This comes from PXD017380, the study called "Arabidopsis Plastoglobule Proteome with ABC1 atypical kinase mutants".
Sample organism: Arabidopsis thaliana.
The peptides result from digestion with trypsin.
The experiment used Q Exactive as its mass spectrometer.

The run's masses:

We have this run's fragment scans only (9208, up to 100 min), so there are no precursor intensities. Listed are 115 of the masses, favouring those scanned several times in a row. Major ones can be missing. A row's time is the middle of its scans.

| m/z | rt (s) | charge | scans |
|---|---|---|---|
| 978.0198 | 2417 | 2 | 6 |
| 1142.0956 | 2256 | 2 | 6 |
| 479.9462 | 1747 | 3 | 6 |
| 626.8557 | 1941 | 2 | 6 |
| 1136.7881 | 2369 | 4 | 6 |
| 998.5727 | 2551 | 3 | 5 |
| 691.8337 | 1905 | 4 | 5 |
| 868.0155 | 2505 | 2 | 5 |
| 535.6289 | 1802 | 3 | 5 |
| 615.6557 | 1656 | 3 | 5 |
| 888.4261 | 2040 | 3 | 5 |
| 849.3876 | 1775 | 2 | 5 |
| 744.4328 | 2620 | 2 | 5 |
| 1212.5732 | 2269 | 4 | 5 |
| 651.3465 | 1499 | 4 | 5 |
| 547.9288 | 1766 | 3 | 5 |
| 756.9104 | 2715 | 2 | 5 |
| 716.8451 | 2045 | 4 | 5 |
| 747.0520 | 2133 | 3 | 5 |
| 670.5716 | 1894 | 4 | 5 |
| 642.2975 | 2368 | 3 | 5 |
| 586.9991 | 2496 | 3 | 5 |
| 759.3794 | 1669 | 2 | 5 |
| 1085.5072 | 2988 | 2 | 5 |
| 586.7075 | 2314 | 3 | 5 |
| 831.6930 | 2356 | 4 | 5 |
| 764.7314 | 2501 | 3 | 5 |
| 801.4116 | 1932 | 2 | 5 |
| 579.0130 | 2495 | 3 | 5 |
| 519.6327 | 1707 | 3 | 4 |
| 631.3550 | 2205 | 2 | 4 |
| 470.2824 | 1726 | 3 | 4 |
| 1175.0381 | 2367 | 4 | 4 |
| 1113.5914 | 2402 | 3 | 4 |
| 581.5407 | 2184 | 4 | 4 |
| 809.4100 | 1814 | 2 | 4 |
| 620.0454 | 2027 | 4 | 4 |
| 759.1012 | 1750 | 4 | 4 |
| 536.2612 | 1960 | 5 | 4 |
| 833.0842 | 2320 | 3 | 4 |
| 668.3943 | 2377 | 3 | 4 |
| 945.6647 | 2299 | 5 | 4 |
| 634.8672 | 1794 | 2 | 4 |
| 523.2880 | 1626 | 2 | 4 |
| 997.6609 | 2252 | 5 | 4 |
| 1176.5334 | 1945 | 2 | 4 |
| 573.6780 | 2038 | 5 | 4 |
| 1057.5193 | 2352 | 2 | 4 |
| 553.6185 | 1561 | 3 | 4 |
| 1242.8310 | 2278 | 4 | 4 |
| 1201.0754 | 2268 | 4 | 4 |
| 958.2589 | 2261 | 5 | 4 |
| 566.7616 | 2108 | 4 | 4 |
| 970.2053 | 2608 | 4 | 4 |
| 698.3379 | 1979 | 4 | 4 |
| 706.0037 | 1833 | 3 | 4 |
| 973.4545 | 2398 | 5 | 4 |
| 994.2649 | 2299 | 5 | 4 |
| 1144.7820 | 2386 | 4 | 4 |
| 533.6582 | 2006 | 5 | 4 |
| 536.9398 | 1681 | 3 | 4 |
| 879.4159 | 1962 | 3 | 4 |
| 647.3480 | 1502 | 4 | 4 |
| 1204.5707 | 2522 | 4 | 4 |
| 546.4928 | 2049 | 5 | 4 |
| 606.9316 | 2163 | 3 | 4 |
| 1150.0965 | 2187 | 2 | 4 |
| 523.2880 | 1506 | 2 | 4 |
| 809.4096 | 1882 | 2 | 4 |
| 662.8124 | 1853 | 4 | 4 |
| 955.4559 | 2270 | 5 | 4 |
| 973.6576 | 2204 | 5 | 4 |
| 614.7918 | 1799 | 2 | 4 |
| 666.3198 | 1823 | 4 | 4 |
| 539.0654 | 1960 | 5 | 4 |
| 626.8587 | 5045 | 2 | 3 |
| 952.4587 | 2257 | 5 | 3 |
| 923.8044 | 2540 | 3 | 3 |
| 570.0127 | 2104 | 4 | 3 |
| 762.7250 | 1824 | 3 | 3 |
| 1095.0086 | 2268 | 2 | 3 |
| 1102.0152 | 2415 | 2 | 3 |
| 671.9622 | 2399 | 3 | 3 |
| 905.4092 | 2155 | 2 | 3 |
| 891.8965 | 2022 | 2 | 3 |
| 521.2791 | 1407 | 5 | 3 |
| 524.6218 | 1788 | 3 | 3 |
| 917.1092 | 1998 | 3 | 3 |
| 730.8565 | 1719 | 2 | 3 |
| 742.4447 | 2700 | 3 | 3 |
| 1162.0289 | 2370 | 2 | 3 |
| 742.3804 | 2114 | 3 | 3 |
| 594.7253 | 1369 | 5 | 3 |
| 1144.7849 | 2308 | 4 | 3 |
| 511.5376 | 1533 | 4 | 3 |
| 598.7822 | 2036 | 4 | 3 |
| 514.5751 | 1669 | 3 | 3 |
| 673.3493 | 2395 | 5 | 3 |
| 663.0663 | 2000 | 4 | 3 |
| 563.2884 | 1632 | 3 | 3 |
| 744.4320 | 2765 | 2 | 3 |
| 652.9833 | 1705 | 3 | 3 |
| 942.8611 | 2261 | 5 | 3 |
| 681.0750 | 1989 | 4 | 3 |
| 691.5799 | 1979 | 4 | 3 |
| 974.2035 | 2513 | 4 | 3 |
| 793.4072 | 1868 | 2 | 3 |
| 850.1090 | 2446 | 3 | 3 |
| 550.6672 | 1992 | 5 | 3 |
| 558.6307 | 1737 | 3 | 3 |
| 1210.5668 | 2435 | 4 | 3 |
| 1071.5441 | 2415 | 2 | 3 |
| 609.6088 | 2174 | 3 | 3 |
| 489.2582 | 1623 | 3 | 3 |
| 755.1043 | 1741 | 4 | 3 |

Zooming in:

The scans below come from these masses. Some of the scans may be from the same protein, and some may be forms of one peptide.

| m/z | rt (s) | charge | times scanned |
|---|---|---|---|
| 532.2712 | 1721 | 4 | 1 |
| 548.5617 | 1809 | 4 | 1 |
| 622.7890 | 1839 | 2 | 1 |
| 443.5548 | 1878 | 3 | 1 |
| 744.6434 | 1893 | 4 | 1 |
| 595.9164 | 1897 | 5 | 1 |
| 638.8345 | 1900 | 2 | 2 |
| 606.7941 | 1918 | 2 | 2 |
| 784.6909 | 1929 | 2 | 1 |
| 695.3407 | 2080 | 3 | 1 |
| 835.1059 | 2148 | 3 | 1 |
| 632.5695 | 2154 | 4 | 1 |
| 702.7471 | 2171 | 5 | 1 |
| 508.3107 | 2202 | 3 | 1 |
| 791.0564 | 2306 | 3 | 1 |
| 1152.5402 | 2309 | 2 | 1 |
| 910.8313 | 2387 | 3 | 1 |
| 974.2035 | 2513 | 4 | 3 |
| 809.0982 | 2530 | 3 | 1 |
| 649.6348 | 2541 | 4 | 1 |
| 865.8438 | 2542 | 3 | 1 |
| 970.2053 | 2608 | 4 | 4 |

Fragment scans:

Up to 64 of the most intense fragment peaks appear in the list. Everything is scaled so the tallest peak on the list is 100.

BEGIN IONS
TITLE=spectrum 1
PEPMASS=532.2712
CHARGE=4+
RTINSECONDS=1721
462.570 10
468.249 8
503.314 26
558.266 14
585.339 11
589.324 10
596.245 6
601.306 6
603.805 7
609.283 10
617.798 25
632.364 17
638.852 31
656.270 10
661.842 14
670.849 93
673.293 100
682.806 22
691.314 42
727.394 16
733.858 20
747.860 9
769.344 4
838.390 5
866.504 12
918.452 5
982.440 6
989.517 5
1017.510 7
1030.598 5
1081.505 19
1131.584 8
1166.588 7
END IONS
Proposed peptide: TREGNDLYREM(+15.99)IESGVIK
Match probability: 90%
Explained peaks: y6 = 632.364, y10++ = 589.324, y11++ = 670.849, y12++ = 727.394, b5 = 558.266, b6 = 673.293, b10++ = 617.798, b11++ = 691.314, b12++ = 747.860, y11-CH4SO++ = 638.852, y11-H2O++ = 661.842, b6-NH3 = 656.270, b7-NH3 = 769.344, b10-NH3++ = 609.283, b11-NH3++ = 682.806

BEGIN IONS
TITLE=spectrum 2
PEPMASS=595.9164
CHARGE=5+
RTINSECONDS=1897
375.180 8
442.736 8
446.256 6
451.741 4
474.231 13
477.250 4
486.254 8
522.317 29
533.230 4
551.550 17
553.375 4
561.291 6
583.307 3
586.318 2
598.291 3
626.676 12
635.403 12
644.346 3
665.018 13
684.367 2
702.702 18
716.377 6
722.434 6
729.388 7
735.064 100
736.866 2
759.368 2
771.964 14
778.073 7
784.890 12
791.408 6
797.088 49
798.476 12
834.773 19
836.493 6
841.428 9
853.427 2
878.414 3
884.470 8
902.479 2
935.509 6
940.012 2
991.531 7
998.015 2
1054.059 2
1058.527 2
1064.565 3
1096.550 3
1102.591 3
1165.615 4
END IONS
Proposed peptide: IM(+15.99)NVLGEPIDERGEIKTEHYLPIHR
Match probability: 99%
Explained peaks: y4 = 522.317, y5 = 635.403, y6 = 798.476, y7 = 935.509, y8 = 1064.565, y9 = 1165.615, y9++ = 583.307, y15+++ = 626.676, y16+++ = 665.018, y17+++ = 702.702, y18+++ = 735.064, y19+++ = 778.073, y20+++ = 797.088, y21+++ = 834.773, b4 = 474.231, b6 = 644.346, b8-NH3 = 853.427

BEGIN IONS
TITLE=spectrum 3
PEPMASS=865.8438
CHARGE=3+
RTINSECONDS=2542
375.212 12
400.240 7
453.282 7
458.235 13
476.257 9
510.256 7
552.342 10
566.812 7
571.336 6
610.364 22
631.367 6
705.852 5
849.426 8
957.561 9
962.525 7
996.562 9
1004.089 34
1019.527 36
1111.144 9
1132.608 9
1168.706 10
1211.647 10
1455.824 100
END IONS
Proposed peptide: NFLTLPNIKVPLILGIW(+31.99)GGKGQGK
Match probability: 35%
Alternatives: other, probability 65%
Explained peaks: y8 = 849.426, y10 = 1019.527, y11 = 1132.608, y11++ = 566.812, y14 = 1455.824, y19++ = 1004.089, y21++ = 1111.144, b4 = 476.257, b4-H2O = 458.235, b11-H2O++ = 610.364, int. PNIK = 453.282

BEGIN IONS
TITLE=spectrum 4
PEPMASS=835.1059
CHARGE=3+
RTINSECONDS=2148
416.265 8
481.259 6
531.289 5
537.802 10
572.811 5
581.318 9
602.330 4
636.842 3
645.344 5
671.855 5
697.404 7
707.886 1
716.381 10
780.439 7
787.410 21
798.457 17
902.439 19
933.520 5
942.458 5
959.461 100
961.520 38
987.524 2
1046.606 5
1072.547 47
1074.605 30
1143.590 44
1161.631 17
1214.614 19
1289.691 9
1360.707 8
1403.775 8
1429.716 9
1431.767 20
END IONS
Proposed peptide: RVQLAETYLSQAALGDANADAIGR
Match probability: 99%
Explained peaks: y4 = 416.265, y5 = 531.289, y6 = 602.330, y7 = 716.381, y8 = 787.410, y9 = 902.439, y10 = 959.461, y11 = 1072.547, y12 = 1143.590, y13 = 1214.614, y15 = 1429.716, b6 = 697.404, b7 = 798.457, b8 = 961.520, b8++ = 481.259, b9 = 1074.605, b9++ = 537.802, b10 = 1161.631, b10++ = 581.318, b11 = 1289.691, b11++ = 645.344, b12 = 1360.707, b13 = 1431.767, b7-H2O = 780.439, b10-NH3++ = 572.811, b11-NH3++ = 636.842, b12-H2O++ = 671.855, b13-NH3++ = 707.886, a8 = 933.520, a9 = 1046.606, a13 = 1403.775

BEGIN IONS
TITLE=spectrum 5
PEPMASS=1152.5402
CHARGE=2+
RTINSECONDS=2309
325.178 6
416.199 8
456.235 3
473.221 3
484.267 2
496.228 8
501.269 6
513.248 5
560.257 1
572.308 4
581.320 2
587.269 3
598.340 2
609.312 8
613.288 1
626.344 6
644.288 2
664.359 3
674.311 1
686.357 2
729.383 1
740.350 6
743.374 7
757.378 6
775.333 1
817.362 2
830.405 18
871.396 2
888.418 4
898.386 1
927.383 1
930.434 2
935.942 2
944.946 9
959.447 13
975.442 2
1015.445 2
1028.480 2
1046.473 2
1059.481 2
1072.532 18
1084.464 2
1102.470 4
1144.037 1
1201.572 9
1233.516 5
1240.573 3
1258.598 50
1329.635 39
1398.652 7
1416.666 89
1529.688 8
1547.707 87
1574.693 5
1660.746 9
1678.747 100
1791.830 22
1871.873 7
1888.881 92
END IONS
Proposed peptide: MGINPIMMSAGELESGNAGEPAK
Match probability: 99%
Explained peaks: y5 = 501.269, y6 = 572.308, y7 = 686.357, y8 = 743.374, y9 = 830.405, y10 = 959.447, y11 = 1072.532, y12 = 1201.572, y13 = 1258.598, y14 = 1329.635, y15 = 1416.666, y16 = 1547.707, y17 = 1678.747, y18 = 1791.830, y19 = 1888.881, y19++ = 944.946, b4 = 416.199, b5 = 513.248, b7 = 757.378, b8 = 888.418, b9 = 975.442, y15-H2O = 1398.652, y16-H2O = 1529.688, y17-H2O = 1660.746, y19-NH3 = 1871.873, y19-H2O++ = 935.942, b5-NH3 = 496.228, b6-NH3 = 609.312, b7-NH3 = 740.350, b8-NH3 = 871.396, b10-H2O = 1028.480, a7 = 729.383, precursor-NH3++ = 1144.037, int. PIMMS = 560.257

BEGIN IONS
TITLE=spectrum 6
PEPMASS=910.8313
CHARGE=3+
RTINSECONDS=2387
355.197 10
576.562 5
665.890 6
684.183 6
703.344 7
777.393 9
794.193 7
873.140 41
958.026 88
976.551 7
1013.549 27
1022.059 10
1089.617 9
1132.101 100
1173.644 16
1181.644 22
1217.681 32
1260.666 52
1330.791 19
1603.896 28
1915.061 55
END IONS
Proposed peptide: IPSAVGYQPTLASDLGALQERITTTK
Match probability: 90%
Explained peaks: y8 = 976.551, y9 = 1089.617, y11 = 1217.681, y12 = 1330.791, y12++ = 665.890, y15 = 1603.896, y18 = 1915.061, y18++ = 958.026, y19++ = 1022.059, y21++ = 1132.101, y22++ = 1181.644, y24++ = 1260.666, y25+++ = 873.140, y19-NH3++ = 1013.549, int. PSAV = 355.197

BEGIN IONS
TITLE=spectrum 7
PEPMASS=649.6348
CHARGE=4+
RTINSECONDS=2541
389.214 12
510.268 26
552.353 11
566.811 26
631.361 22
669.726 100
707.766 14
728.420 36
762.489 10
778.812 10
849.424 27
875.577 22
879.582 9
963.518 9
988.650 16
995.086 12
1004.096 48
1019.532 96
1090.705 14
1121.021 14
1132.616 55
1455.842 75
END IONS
Proposed peptide: NFLTLPNIKVPLILGIW(+31.99)GGKGQGK
Match probability: 40%
Alternatives: other, probability 60%
Explained peaks: y4 = 389.214, y7 = 631.361, y8 = 849.424, y10 = 1019.532, y10++ = 510.268, y11 = 1132.616, y11++ = 566.811, y14 = 1455.842, y14++ = 728.420, y19++ = 1004.096, y19+++ = 669.726, y22+++ = 778.812, int. PNIKV = 552.353

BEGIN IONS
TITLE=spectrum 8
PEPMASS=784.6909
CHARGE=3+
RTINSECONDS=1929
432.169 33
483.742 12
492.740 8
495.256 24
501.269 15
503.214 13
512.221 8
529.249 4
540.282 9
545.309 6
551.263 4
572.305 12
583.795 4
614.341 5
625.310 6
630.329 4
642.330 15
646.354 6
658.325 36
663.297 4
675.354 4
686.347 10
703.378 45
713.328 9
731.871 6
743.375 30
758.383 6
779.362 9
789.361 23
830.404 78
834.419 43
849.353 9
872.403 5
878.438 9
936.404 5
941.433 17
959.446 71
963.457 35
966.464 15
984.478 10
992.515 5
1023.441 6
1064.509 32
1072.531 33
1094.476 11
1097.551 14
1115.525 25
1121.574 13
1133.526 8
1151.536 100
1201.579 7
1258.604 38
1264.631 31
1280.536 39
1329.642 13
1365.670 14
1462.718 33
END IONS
Against scan 5, the neutral mass is about 47.99 Da heavier. Recurring here: that scan's y7, y8, y9, y10, y11, y12, y13 and y14. Shifted by that mass: scan 5's b8 to 936.404, b9 to 1023.441.
Proposed peptide: M(+31.99)GINPIMM(+15.99)SAGELESGNAGEPAK
Match probability: 70%
Alternatives: MGINPIM(+31.99)M(+15.99)SAGELESGNAGEPAK, probability 5%; other, probability 25%
Explained peaks for the leading candidate: y5 = 501.269, y6 = 572.305, y7 = 686.347, y8 = 743.375, y9 = 830.404, y10 = 959.446, y11 = 1072.531, y12 = 1201.579, y13 = 1258.604, y14 = 1329.642, b6 = 658.325, b7 = 789.361, b8 = 936.404, b9 = 1023.441, b10 = 1094.476, b12 = 1280.536, y10-H2O = 941.433, b8-CH4SO = 872.403, a6 = 630.329

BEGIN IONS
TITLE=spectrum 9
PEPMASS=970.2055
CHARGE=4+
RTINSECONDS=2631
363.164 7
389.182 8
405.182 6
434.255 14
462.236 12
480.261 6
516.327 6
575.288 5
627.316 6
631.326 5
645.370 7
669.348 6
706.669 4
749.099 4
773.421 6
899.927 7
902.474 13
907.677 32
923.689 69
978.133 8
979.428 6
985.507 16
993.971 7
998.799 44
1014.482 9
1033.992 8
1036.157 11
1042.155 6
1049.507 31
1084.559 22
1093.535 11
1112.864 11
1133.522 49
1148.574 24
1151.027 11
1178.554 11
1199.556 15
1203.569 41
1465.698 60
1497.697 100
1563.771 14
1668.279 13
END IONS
Proposed peptide: EGPPVFEQPEM(+15.99)TYEKLMEYGNMLVM(+15.99)EQENVKR
Match probability: 55%
Alternatives: EGPPVFEQPEMTYEKLM(+15.99)EYGNMLVM(+15.99)EQENVKR, probability 30%
Explained peaks for the leading candidate: y4 = 516.327, y5 = 645.370, y6 = 773.421, y7 = 902.474, y8 = 1049.507, y9 = 1148.574, y10++ = 631.326, y13 = 1563.771, y16++ = 993.971, y24++ = 1497.697, y24+++ = 998.799, y27+++ = 1133.522, y30++++ = 923.689, b6 = 627.316, y8-CH4SO = 985.507, y24-CH4SO++ = 1465.698, b4-H2O = 363.164, b5-H2O = 462.236

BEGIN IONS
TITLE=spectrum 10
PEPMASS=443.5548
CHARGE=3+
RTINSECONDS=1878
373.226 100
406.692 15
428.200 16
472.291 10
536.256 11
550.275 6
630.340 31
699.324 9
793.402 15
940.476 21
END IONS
Proposed peptide: MEKFYWAPTR
Match probability: 90%
Explained peaks: y3 = 373.226, y5 = 630.340, y6 = 793.402, y7 = 940.476, b4 = 536.256, b5 = 699.324

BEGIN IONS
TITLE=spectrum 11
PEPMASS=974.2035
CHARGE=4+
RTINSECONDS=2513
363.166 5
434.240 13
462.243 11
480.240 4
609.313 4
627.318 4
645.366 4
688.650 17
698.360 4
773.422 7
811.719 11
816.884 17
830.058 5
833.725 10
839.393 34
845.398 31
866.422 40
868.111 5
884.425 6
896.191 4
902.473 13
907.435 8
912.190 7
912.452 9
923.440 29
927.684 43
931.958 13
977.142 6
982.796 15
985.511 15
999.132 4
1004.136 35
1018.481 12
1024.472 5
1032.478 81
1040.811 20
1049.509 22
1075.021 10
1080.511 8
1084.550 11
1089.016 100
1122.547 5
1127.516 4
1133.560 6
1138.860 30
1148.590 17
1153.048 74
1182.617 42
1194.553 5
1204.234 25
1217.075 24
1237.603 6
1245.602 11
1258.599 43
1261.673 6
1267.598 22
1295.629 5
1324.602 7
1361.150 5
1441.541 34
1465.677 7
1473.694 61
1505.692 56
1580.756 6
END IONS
Proposed peptide: EGPPVFEQPEM(+31.99)TYEKLMEYGNMLVM(+15.99)EQENVKR
Match probability: 15%
Alternatives: EGPPVFEQPEMTYEKLM(+31.99)EYGNMLVM(+15.99)EQENVKR, probability 10%; EGPPVFEQPEMTYEKLMEYGNM(+31.99)LVM(+15.99)EQENVKR, probability 10%; other, probability 65%
Explained peaks for the leading candidate: y5 = 645.366, y6 = 773.422, y7 = 902.473, y8 = 1049.509, y9 = 1148.590, y10 = 1261.673, y24++ = 1505.692, y24+++ = 1004.136, y27+++ = 1138.860, y29+++ = 1204.234, y30++++ = 927.684, b5 = 480.240, b6 = 627.318, b8 = 884.425, b20++ = 1194.553, y8-CH4SO = 985.511, y8-NH3 = 1032.478, y24-CH4SO++ = 1473.694, b4-H2O = 363.166, b5-H2O = 462.243, b6-H2O = 609.313, b8-H2O = 866.422, int. PPVFEQ = 698.360

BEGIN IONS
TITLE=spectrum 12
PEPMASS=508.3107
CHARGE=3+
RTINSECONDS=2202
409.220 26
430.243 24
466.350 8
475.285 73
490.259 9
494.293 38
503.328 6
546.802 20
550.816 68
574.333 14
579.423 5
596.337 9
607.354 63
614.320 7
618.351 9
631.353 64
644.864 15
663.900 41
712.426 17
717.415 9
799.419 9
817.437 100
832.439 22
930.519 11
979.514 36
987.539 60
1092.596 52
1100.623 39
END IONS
Proposed peptide: VPLILGIWGGKGQGK
Match probability: 99%
Explained peaks: y6 = 574.333, y7 = 631.353, y8 = 817.437, y8++ = 409.220, y9 = 930.519, y10 = 987.539, y11 = 1100.623, y11++ = 550.816, y12++ = 607.354, y13++ = 663.900, y14++ = 712.426, y14+++ = 475.285

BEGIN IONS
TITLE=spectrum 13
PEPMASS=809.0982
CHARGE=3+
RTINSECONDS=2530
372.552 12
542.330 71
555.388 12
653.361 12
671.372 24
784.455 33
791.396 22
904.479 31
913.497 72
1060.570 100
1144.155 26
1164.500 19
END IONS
Proposed peptide: YKEAEGILVNTFFELEPNAIK
Match probability: 90%
Explained peaks: y5 = 542.330, y6 = 671.372, y7 = 784.455, y8 = 913.497, y9 = 1060.570, b7 = 791.396, b8 = 904.479, y6-H2O = 653.361

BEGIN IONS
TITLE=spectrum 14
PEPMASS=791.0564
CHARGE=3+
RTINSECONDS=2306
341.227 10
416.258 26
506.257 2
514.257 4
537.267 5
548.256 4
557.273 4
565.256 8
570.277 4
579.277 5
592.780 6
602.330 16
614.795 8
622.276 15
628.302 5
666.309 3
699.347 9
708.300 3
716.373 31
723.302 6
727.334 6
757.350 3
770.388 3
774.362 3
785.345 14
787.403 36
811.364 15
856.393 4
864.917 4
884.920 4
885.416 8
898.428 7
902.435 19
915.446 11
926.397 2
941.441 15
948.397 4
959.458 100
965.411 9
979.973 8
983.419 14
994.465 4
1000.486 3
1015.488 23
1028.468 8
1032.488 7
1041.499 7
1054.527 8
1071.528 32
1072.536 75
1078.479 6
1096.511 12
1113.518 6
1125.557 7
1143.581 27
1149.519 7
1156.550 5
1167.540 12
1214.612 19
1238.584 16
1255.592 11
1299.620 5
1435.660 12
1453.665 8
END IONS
Against scan 4, the neutral mass is about 132.15 Da lighter. Recurring here: scan 4's y6, y7, y8, y9, y10, y11, y12 and y13. Moved by the same mass: that scan's b6 to 565.256 (b5 here), b7 to 666.309 (b6 here), b13 to 1299.620 (b12 here).
Proposed peptide: VQLAETYLSQAALGDANADAIGR and an aluminium ion in place of three protons (+23.958 Da), position not fixed by the fragments
Match probability: 90%
Explained peaks: y4 = 416.258, y6 = 602.330, y7 = 716.373, y8 = 787.403, y9 = 902.435, y10 = 959.458, y11 = 1072.536, y12 = 1143.581, y13 = 1214.612, b5 = 565.256, b6 = 666.309, b12 = 1299.620, y5-NH3 = 514.257, y7-NH3 = 699.347, y8-NH3 = 770.388, y9-NH3 = 885.416, y10-H2O = 941.441, y11-H2O = 1054.527, y12-H2O = 1125.557, b7-H2O = 811.364, a5 = 537.267

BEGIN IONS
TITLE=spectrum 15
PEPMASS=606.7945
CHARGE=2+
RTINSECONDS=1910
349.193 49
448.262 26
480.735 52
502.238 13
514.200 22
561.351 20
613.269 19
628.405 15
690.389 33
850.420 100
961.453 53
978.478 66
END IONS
Proposed peptide: SFQC(+57.02)ELVMAK
Match probability: 99%
Explained peaks: y3 = 349.193, y4 = 448.262, y5 = 561.351, y6 = 690.389, y7 = 850.420, y8 = 978.478, y8-NH3 = 961.453, y8-H2O++ = 480.735, int. C(+57.02)ELV = 502.238

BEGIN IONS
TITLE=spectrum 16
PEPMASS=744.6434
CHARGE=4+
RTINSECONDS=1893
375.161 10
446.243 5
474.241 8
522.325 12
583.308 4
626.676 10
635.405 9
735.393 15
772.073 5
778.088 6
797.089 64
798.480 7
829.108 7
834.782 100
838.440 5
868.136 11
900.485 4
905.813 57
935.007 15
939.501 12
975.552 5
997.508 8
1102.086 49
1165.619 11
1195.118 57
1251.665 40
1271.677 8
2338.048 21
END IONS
Same neutral mass as scan 2, in a different charge state and at about the same time. Shared peaks include scan 2's y5, y6, y9, y9++, y15+++, y19+++, y20+++ and y21+++.
Proposed peptide: IM(+15.99)NVLGEPIDERGEIKTEHYLPIHR
Match probability: 90%
Explained peaks: y4 = 522.325, y5 = 635.405, y6 = 798.480, y9 = 1165.619, y9++ = 583.308, y15++ = 939.501, y15+++ = 626.676, y18++ = 1102.086, y19+++ = 778.088, y20++ = 1195.118, y20+++ = 797.089, y21++ = 1251.665, y21+++ = 834.782, y23+++ = 905.813, b4 = 474.241, a4 = 446.243

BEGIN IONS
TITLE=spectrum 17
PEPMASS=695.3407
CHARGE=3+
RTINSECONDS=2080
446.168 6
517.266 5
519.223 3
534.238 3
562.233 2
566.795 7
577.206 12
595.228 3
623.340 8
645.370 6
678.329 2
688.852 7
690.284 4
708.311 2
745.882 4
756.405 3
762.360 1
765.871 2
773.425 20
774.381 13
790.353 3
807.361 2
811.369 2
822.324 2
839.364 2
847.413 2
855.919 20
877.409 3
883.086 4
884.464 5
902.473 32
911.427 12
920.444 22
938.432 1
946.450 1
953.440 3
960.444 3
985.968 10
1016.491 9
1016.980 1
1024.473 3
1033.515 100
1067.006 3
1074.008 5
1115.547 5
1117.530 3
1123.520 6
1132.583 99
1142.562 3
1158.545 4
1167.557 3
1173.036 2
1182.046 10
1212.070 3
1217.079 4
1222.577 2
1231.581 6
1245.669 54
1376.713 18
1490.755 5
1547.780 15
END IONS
Proposed peptide: LMEYGNMLVMEQENVKR
Match probability: 99%
Explained peaks: y5 = 645.370, y6 = 773.425, y7 = 902.473, y8 = 1033.515, y8++ = 517.266, y9 = 1132.583, y9++ = 566.795, y10 = 1245.669, y10++ = 623.340, y11 = 1376.713, y11++ = 688.852, y12 = 1490.755, y12++ = 745.882, y13 = 1547.780, y13++ = 774.381, y14++ = 855.919, y15++ = 920.444, y16++ = 985.968, b6 = 708.311, y6-NH3 = 756.405, y7-H2O = 884.464, y8-NH3 = 1016.491, y9-NH3 = 1115.547, y13-NH3++ = 765.871, y14-NH3++ = 847.413, y15-H2O++ = 911.427, b4-H2O = 519.223, b6-H2O = 690.284, b7-NH3 = 822.324, b16-H2O++ = 946.450

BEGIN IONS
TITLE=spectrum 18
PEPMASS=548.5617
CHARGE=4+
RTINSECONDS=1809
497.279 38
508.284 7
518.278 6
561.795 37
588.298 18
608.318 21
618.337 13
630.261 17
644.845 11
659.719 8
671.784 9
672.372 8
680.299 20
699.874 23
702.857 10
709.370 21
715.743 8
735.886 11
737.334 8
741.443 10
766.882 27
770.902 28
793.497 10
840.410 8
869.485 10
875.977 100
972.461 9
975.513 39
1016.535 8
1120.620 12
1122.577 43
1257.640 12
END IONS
Proposed peptide: SKPKPLAAYLFTNNKELEK
Match probability: 90%
Explained peaks: y4 = 518.278, y8 = 975.513, y9 = 1122.577, y9++ = 561.795, y10++ = 618.337, y11++ = 699.874, y13++ = 770.902, y15++ = 875.977, b8 = 793.497

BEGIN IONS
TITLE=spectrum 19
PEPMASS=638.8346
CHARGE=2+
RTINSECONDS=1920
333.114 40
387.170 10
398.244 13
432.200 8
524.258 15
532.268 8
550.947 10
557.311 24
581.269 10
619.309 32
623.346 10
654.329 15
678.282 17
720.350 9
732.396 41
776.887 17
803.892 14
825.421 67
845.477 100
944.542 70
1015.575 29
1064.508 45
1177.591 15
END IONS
Proposed peptide: M(+15.99)NAVLLSEDIR
Match probability: 99%
Explained peaks: y4 = 532.268, y5 = 619.309, y6 = 732.396, y7 = 845.477, y8 = 944.542, y9 = 1015.575, b4 = 432.200, int. NAVL = 398.244

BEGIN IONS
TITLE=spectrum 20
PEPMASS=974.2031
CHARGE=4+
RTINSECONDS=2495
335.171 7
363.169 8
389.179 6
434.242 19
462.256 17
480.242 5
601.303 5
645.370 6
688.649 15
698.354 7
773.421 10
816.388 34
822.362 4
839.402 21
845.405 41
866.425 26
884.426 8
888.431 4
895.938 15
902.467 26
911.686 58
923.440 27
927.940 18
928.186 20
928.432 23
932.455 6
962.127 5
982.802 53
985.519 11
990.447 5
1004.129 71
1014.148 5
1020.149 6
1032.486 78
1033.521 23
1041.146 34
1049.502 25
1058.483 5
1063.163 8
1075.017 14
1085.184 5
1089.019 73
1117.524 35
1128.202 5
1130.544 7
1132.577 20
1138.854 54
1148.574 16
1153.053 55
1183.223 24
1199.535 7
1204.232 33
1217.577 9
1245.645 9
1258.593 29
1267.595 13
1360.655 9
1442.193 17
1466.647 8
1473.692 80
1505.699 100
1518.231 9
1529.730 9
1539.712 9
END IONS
Proposed peptide: EGPPVFEQPEMTYEKLM(+31.99)EYGNMLVM(+15.99)EQENVKR
Match probability: 20%
Alternatives: EGPPVFEQPEMTYEKLM(+31.99)EYGNM(+15.99)LVMEQENVKR, probability 15%; other, probability 65%
Explained peaks for the leading candidate: y5 = 645.370, y6 = 773.421, y7 = 902.467, y8 = 1049.502, y9 = 1148.574, y15++ = 928.432, y18++ = 1130.544, y24++ = 1505.699, y24+++ = 1004.129, y27+++ = 1138.854, y29+++ = 1204.232, b5 = 480.242, b8 = 884.426, y8-NH3 = 1032.486, y20-H2O++ = 1267.595, y24-CH4SO++ = 1473.692, b4-H2O = 363.169, int. PVFEQ = 601.303, int. PPVFEQ = 698.354

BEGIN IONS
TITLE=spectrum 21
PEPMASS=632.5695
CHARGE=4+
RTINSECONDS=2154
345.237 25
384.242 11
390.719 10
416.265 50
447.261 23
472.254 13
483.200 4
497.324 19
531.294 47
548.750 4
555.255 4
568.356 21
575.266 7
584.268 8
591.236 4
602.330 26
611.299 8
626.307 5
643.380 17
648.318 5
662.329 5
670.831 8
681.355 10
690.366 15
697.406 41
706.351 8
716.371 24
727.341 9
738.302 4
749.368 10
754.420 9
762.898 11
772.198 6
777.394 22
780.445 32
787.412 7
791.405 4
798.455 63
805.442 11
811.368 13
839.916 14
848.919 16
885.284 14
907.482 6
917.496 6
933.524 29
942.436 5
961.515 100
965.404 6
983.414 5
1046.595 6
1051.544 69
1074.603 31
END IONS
Compared with scan 4, this peptide measures about 23.95 Da heavier. The peaks in common include that scan's b7, b8, b9, y4, y5, y6, y7 and y8. Moved by the same mass: scan 4's y10 to 983.414.
Proposed peptide: RVQLAETYLSQAALGDANADAIGR and an aluminium ion in place of three protons (+23.958 Da), position not fixed by the fragments
Match probability: 90%
Explained peaks: y4 = 416.265, y5 = 531.294, y6 = 602.330, y7 = 716.371, y8 = 787.412, y10 = 983.414, y11++ = 548.750, y12++ = 584.268, y15++ = 727.341, b3 = 384.242, b4 = 497.324, b5 = 568.356, b6 = 697.406, b7 = 798.455, b8 = 961.515, b9 = 1074.603, y10-H2O = 965.404, y10-H2O++ = 483.200, y12-H2O++ = 575.266, b7-H2O = 780.445, b7-H2O++ = 390.719, b8-H2O++ = 472.254, a8 = 933.524

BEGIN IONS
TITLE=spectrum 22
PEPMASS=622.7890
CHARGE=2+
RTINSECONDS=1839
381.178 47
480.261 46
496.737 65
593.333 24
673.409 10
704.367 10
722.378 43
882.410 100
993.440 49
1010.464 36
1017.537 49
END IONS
Compared with scan 15, the neutral mass is about 31.99 Da heavier. Moved by the same mass: that scan's y3 to 381.178, y5 to 593.333, y6 to 722.378, y7 to 882.410, y8 to 1010.464.
Proposed peptide: SFQC(+57.02)ELVM(+31.99)AK
Match probability: 85%
Alternatives: other, probability 15%
Explained peaks: y3 = 381.178, y5 = 593.333, y6 = 722.378, y7 = 882.410, y8 = 1010.464, y6-H2O = 704.367, y8-NH3 = 993.440, y8-H2O++ = 496.737

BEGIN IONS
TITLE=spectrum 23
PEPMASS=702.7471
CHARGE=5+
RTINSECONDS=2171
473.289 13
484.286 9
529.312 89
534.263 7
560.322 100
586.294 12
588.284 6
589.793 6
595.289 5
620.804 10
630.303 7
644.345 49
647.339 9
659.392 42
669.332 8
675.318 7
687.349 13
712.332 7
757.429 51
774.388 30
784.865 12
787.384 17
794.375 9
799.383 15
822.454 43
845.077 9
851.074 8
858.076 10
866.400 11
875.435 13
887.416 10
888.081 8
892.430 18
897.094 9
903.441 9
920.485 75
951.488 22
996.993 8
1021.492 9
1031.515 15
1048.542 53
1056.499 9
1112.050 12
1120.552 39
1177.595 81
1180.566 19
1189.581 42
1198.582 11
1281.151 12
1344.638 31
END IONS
Proposed peptide: GKGMVDSVFQAPMGTGTHHAVLSSYEYVSQGLR
Match probability: 90%
Explained peaks: y4 = 473.289, y5 = 560.322, y6 = 659.392, y7 = 822.454, y8 = 951.488, b6 = 588.284, b7 = 675.318, b8 = 774.388, b11 = 1120.552, b24++ = 1198.582, b24+++ = 799.383, b26++ = 1344.638, b9-H2O = 903.441, b10-H2O = 1031.515, b18-H2O++ = 892.430, b24-H2O++ = 1189.581

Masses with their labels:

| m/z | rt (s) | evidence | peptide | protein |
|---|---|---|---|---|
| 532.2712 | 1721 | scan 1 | TREGNDLYREM(+15.99)IESGVIK | At5g08670 (or a close relative) |
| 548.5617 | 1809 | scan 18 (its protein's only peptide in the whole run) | SKPKPLAAYLFTNNKELEK | ALDH3I1 (rests on one peptide) |
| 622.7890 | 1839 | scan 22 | SFQC(+57.02)ELVM(+31.99)AK | RCA |
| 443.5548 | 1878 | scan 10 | MEKFYWAPTR | RCA |
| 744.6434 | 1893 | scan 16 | IM(+15.99)NVLGEPIDERGEIKTEHYLPIHR | At5g08670 (or a close relative) |
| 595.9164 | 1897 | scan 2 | IM(+15.99)NVLGEPIDERGEIKTEHYLPIHR | At5g08670 (or a close relative) |
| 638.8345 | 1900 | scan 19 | M(+15.99)NAVLLSEDIR | UGT72B1 |
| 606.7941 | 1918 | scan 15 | SFQC(+57.02)ELVMAK | RCA |
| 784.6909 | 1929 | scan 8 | M(+31.99)GINPIMM(+15.99)SAGELESGNAGEPAK (uncertain) | RCA, if the peptide is right |
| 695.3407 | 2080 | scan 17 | LMEYGNMLVMEQENVKR | RCA |
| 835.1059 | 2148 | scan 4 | RVQLAETYLSQAALGDANADAIGR | RCA |
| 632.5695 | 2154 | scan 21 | RVQLAETYLSQAALGDANADAIGR + an aluminium ion in place of three protons (+23.958 Da) (site open) | RCA |
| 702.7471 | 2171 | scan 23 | GKGMVDSVFQAPMGTGTHHAVLSSYEYVSQGLR | RCA |
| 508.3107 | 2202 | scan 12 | VPLILGIWGGKGQGK | RCA |
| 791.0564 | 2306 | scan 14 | VQLAETYLSQAALGDANADAIGR plus an aluminium ion in place of three protons (+23.958 Da), site not determined | RCA |
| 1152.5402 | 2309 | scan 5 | MGINPIMMSAGELESGNAGEPAK | RCA |
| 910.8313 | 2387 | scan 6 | IPSAVGYQPTLASDLGALQERITTTK | At5g08670 (or a close relative) |
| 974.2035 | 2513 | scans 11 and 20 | EGPPVFEQPEMTYEKLM(+31.99)EYGNMLVM(+15.99)EQENVKR (only a guess) | RCA, if the peptide is right |
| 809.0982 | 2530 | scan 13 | YKEAEGILVNTFFELEPNAIK | UGT72B1 |
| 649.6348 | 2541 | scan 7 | NFLTLPNIKVPLILGIW(+31.99)GGKGQGK (only a guess) | RCA, if the peptide is right |
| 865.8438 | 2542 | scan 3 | NFLTLPNIKVPLILGIW(+31.99)GGKGQGK (only a guess) | RCA, if the peptide is right |
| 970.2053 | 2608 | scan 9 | EGPPVFEQPEM(+15.99)TYEKLMEYGNMLVM(+15.99)EQENVKR (site uncertain) | RCA |

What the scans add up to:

- Scans 1, 2, 6 and 16: 3 peptides of ATP synthase subunit beta-1, mitochondrial (At5g08670, P83483). These scans cover residues 169-193, 265-282 and 352-377 of its 556 residues. Each could also come from a close relative.
- Scans 4, 5, 9, 10, 12, 14, 15, 17, 21, 22 and 23: 9 peptides of Ribulose bisphosphate carboxylase/oxygenase activase, chloroplastic (RCA, P10896). These scans cover residues 88-120, 157-204, 300-309 and 378-432 of its 474 residues. Scans 3, 7, 8, 11 and 20 may belong here too.
- Scans 13 and 19: 2 peptides of UDP-glycosyltransferase 72B1 (UGT72B1, Q9M156). These scans cover residues 204-224 and 391-401 of its 480 residues.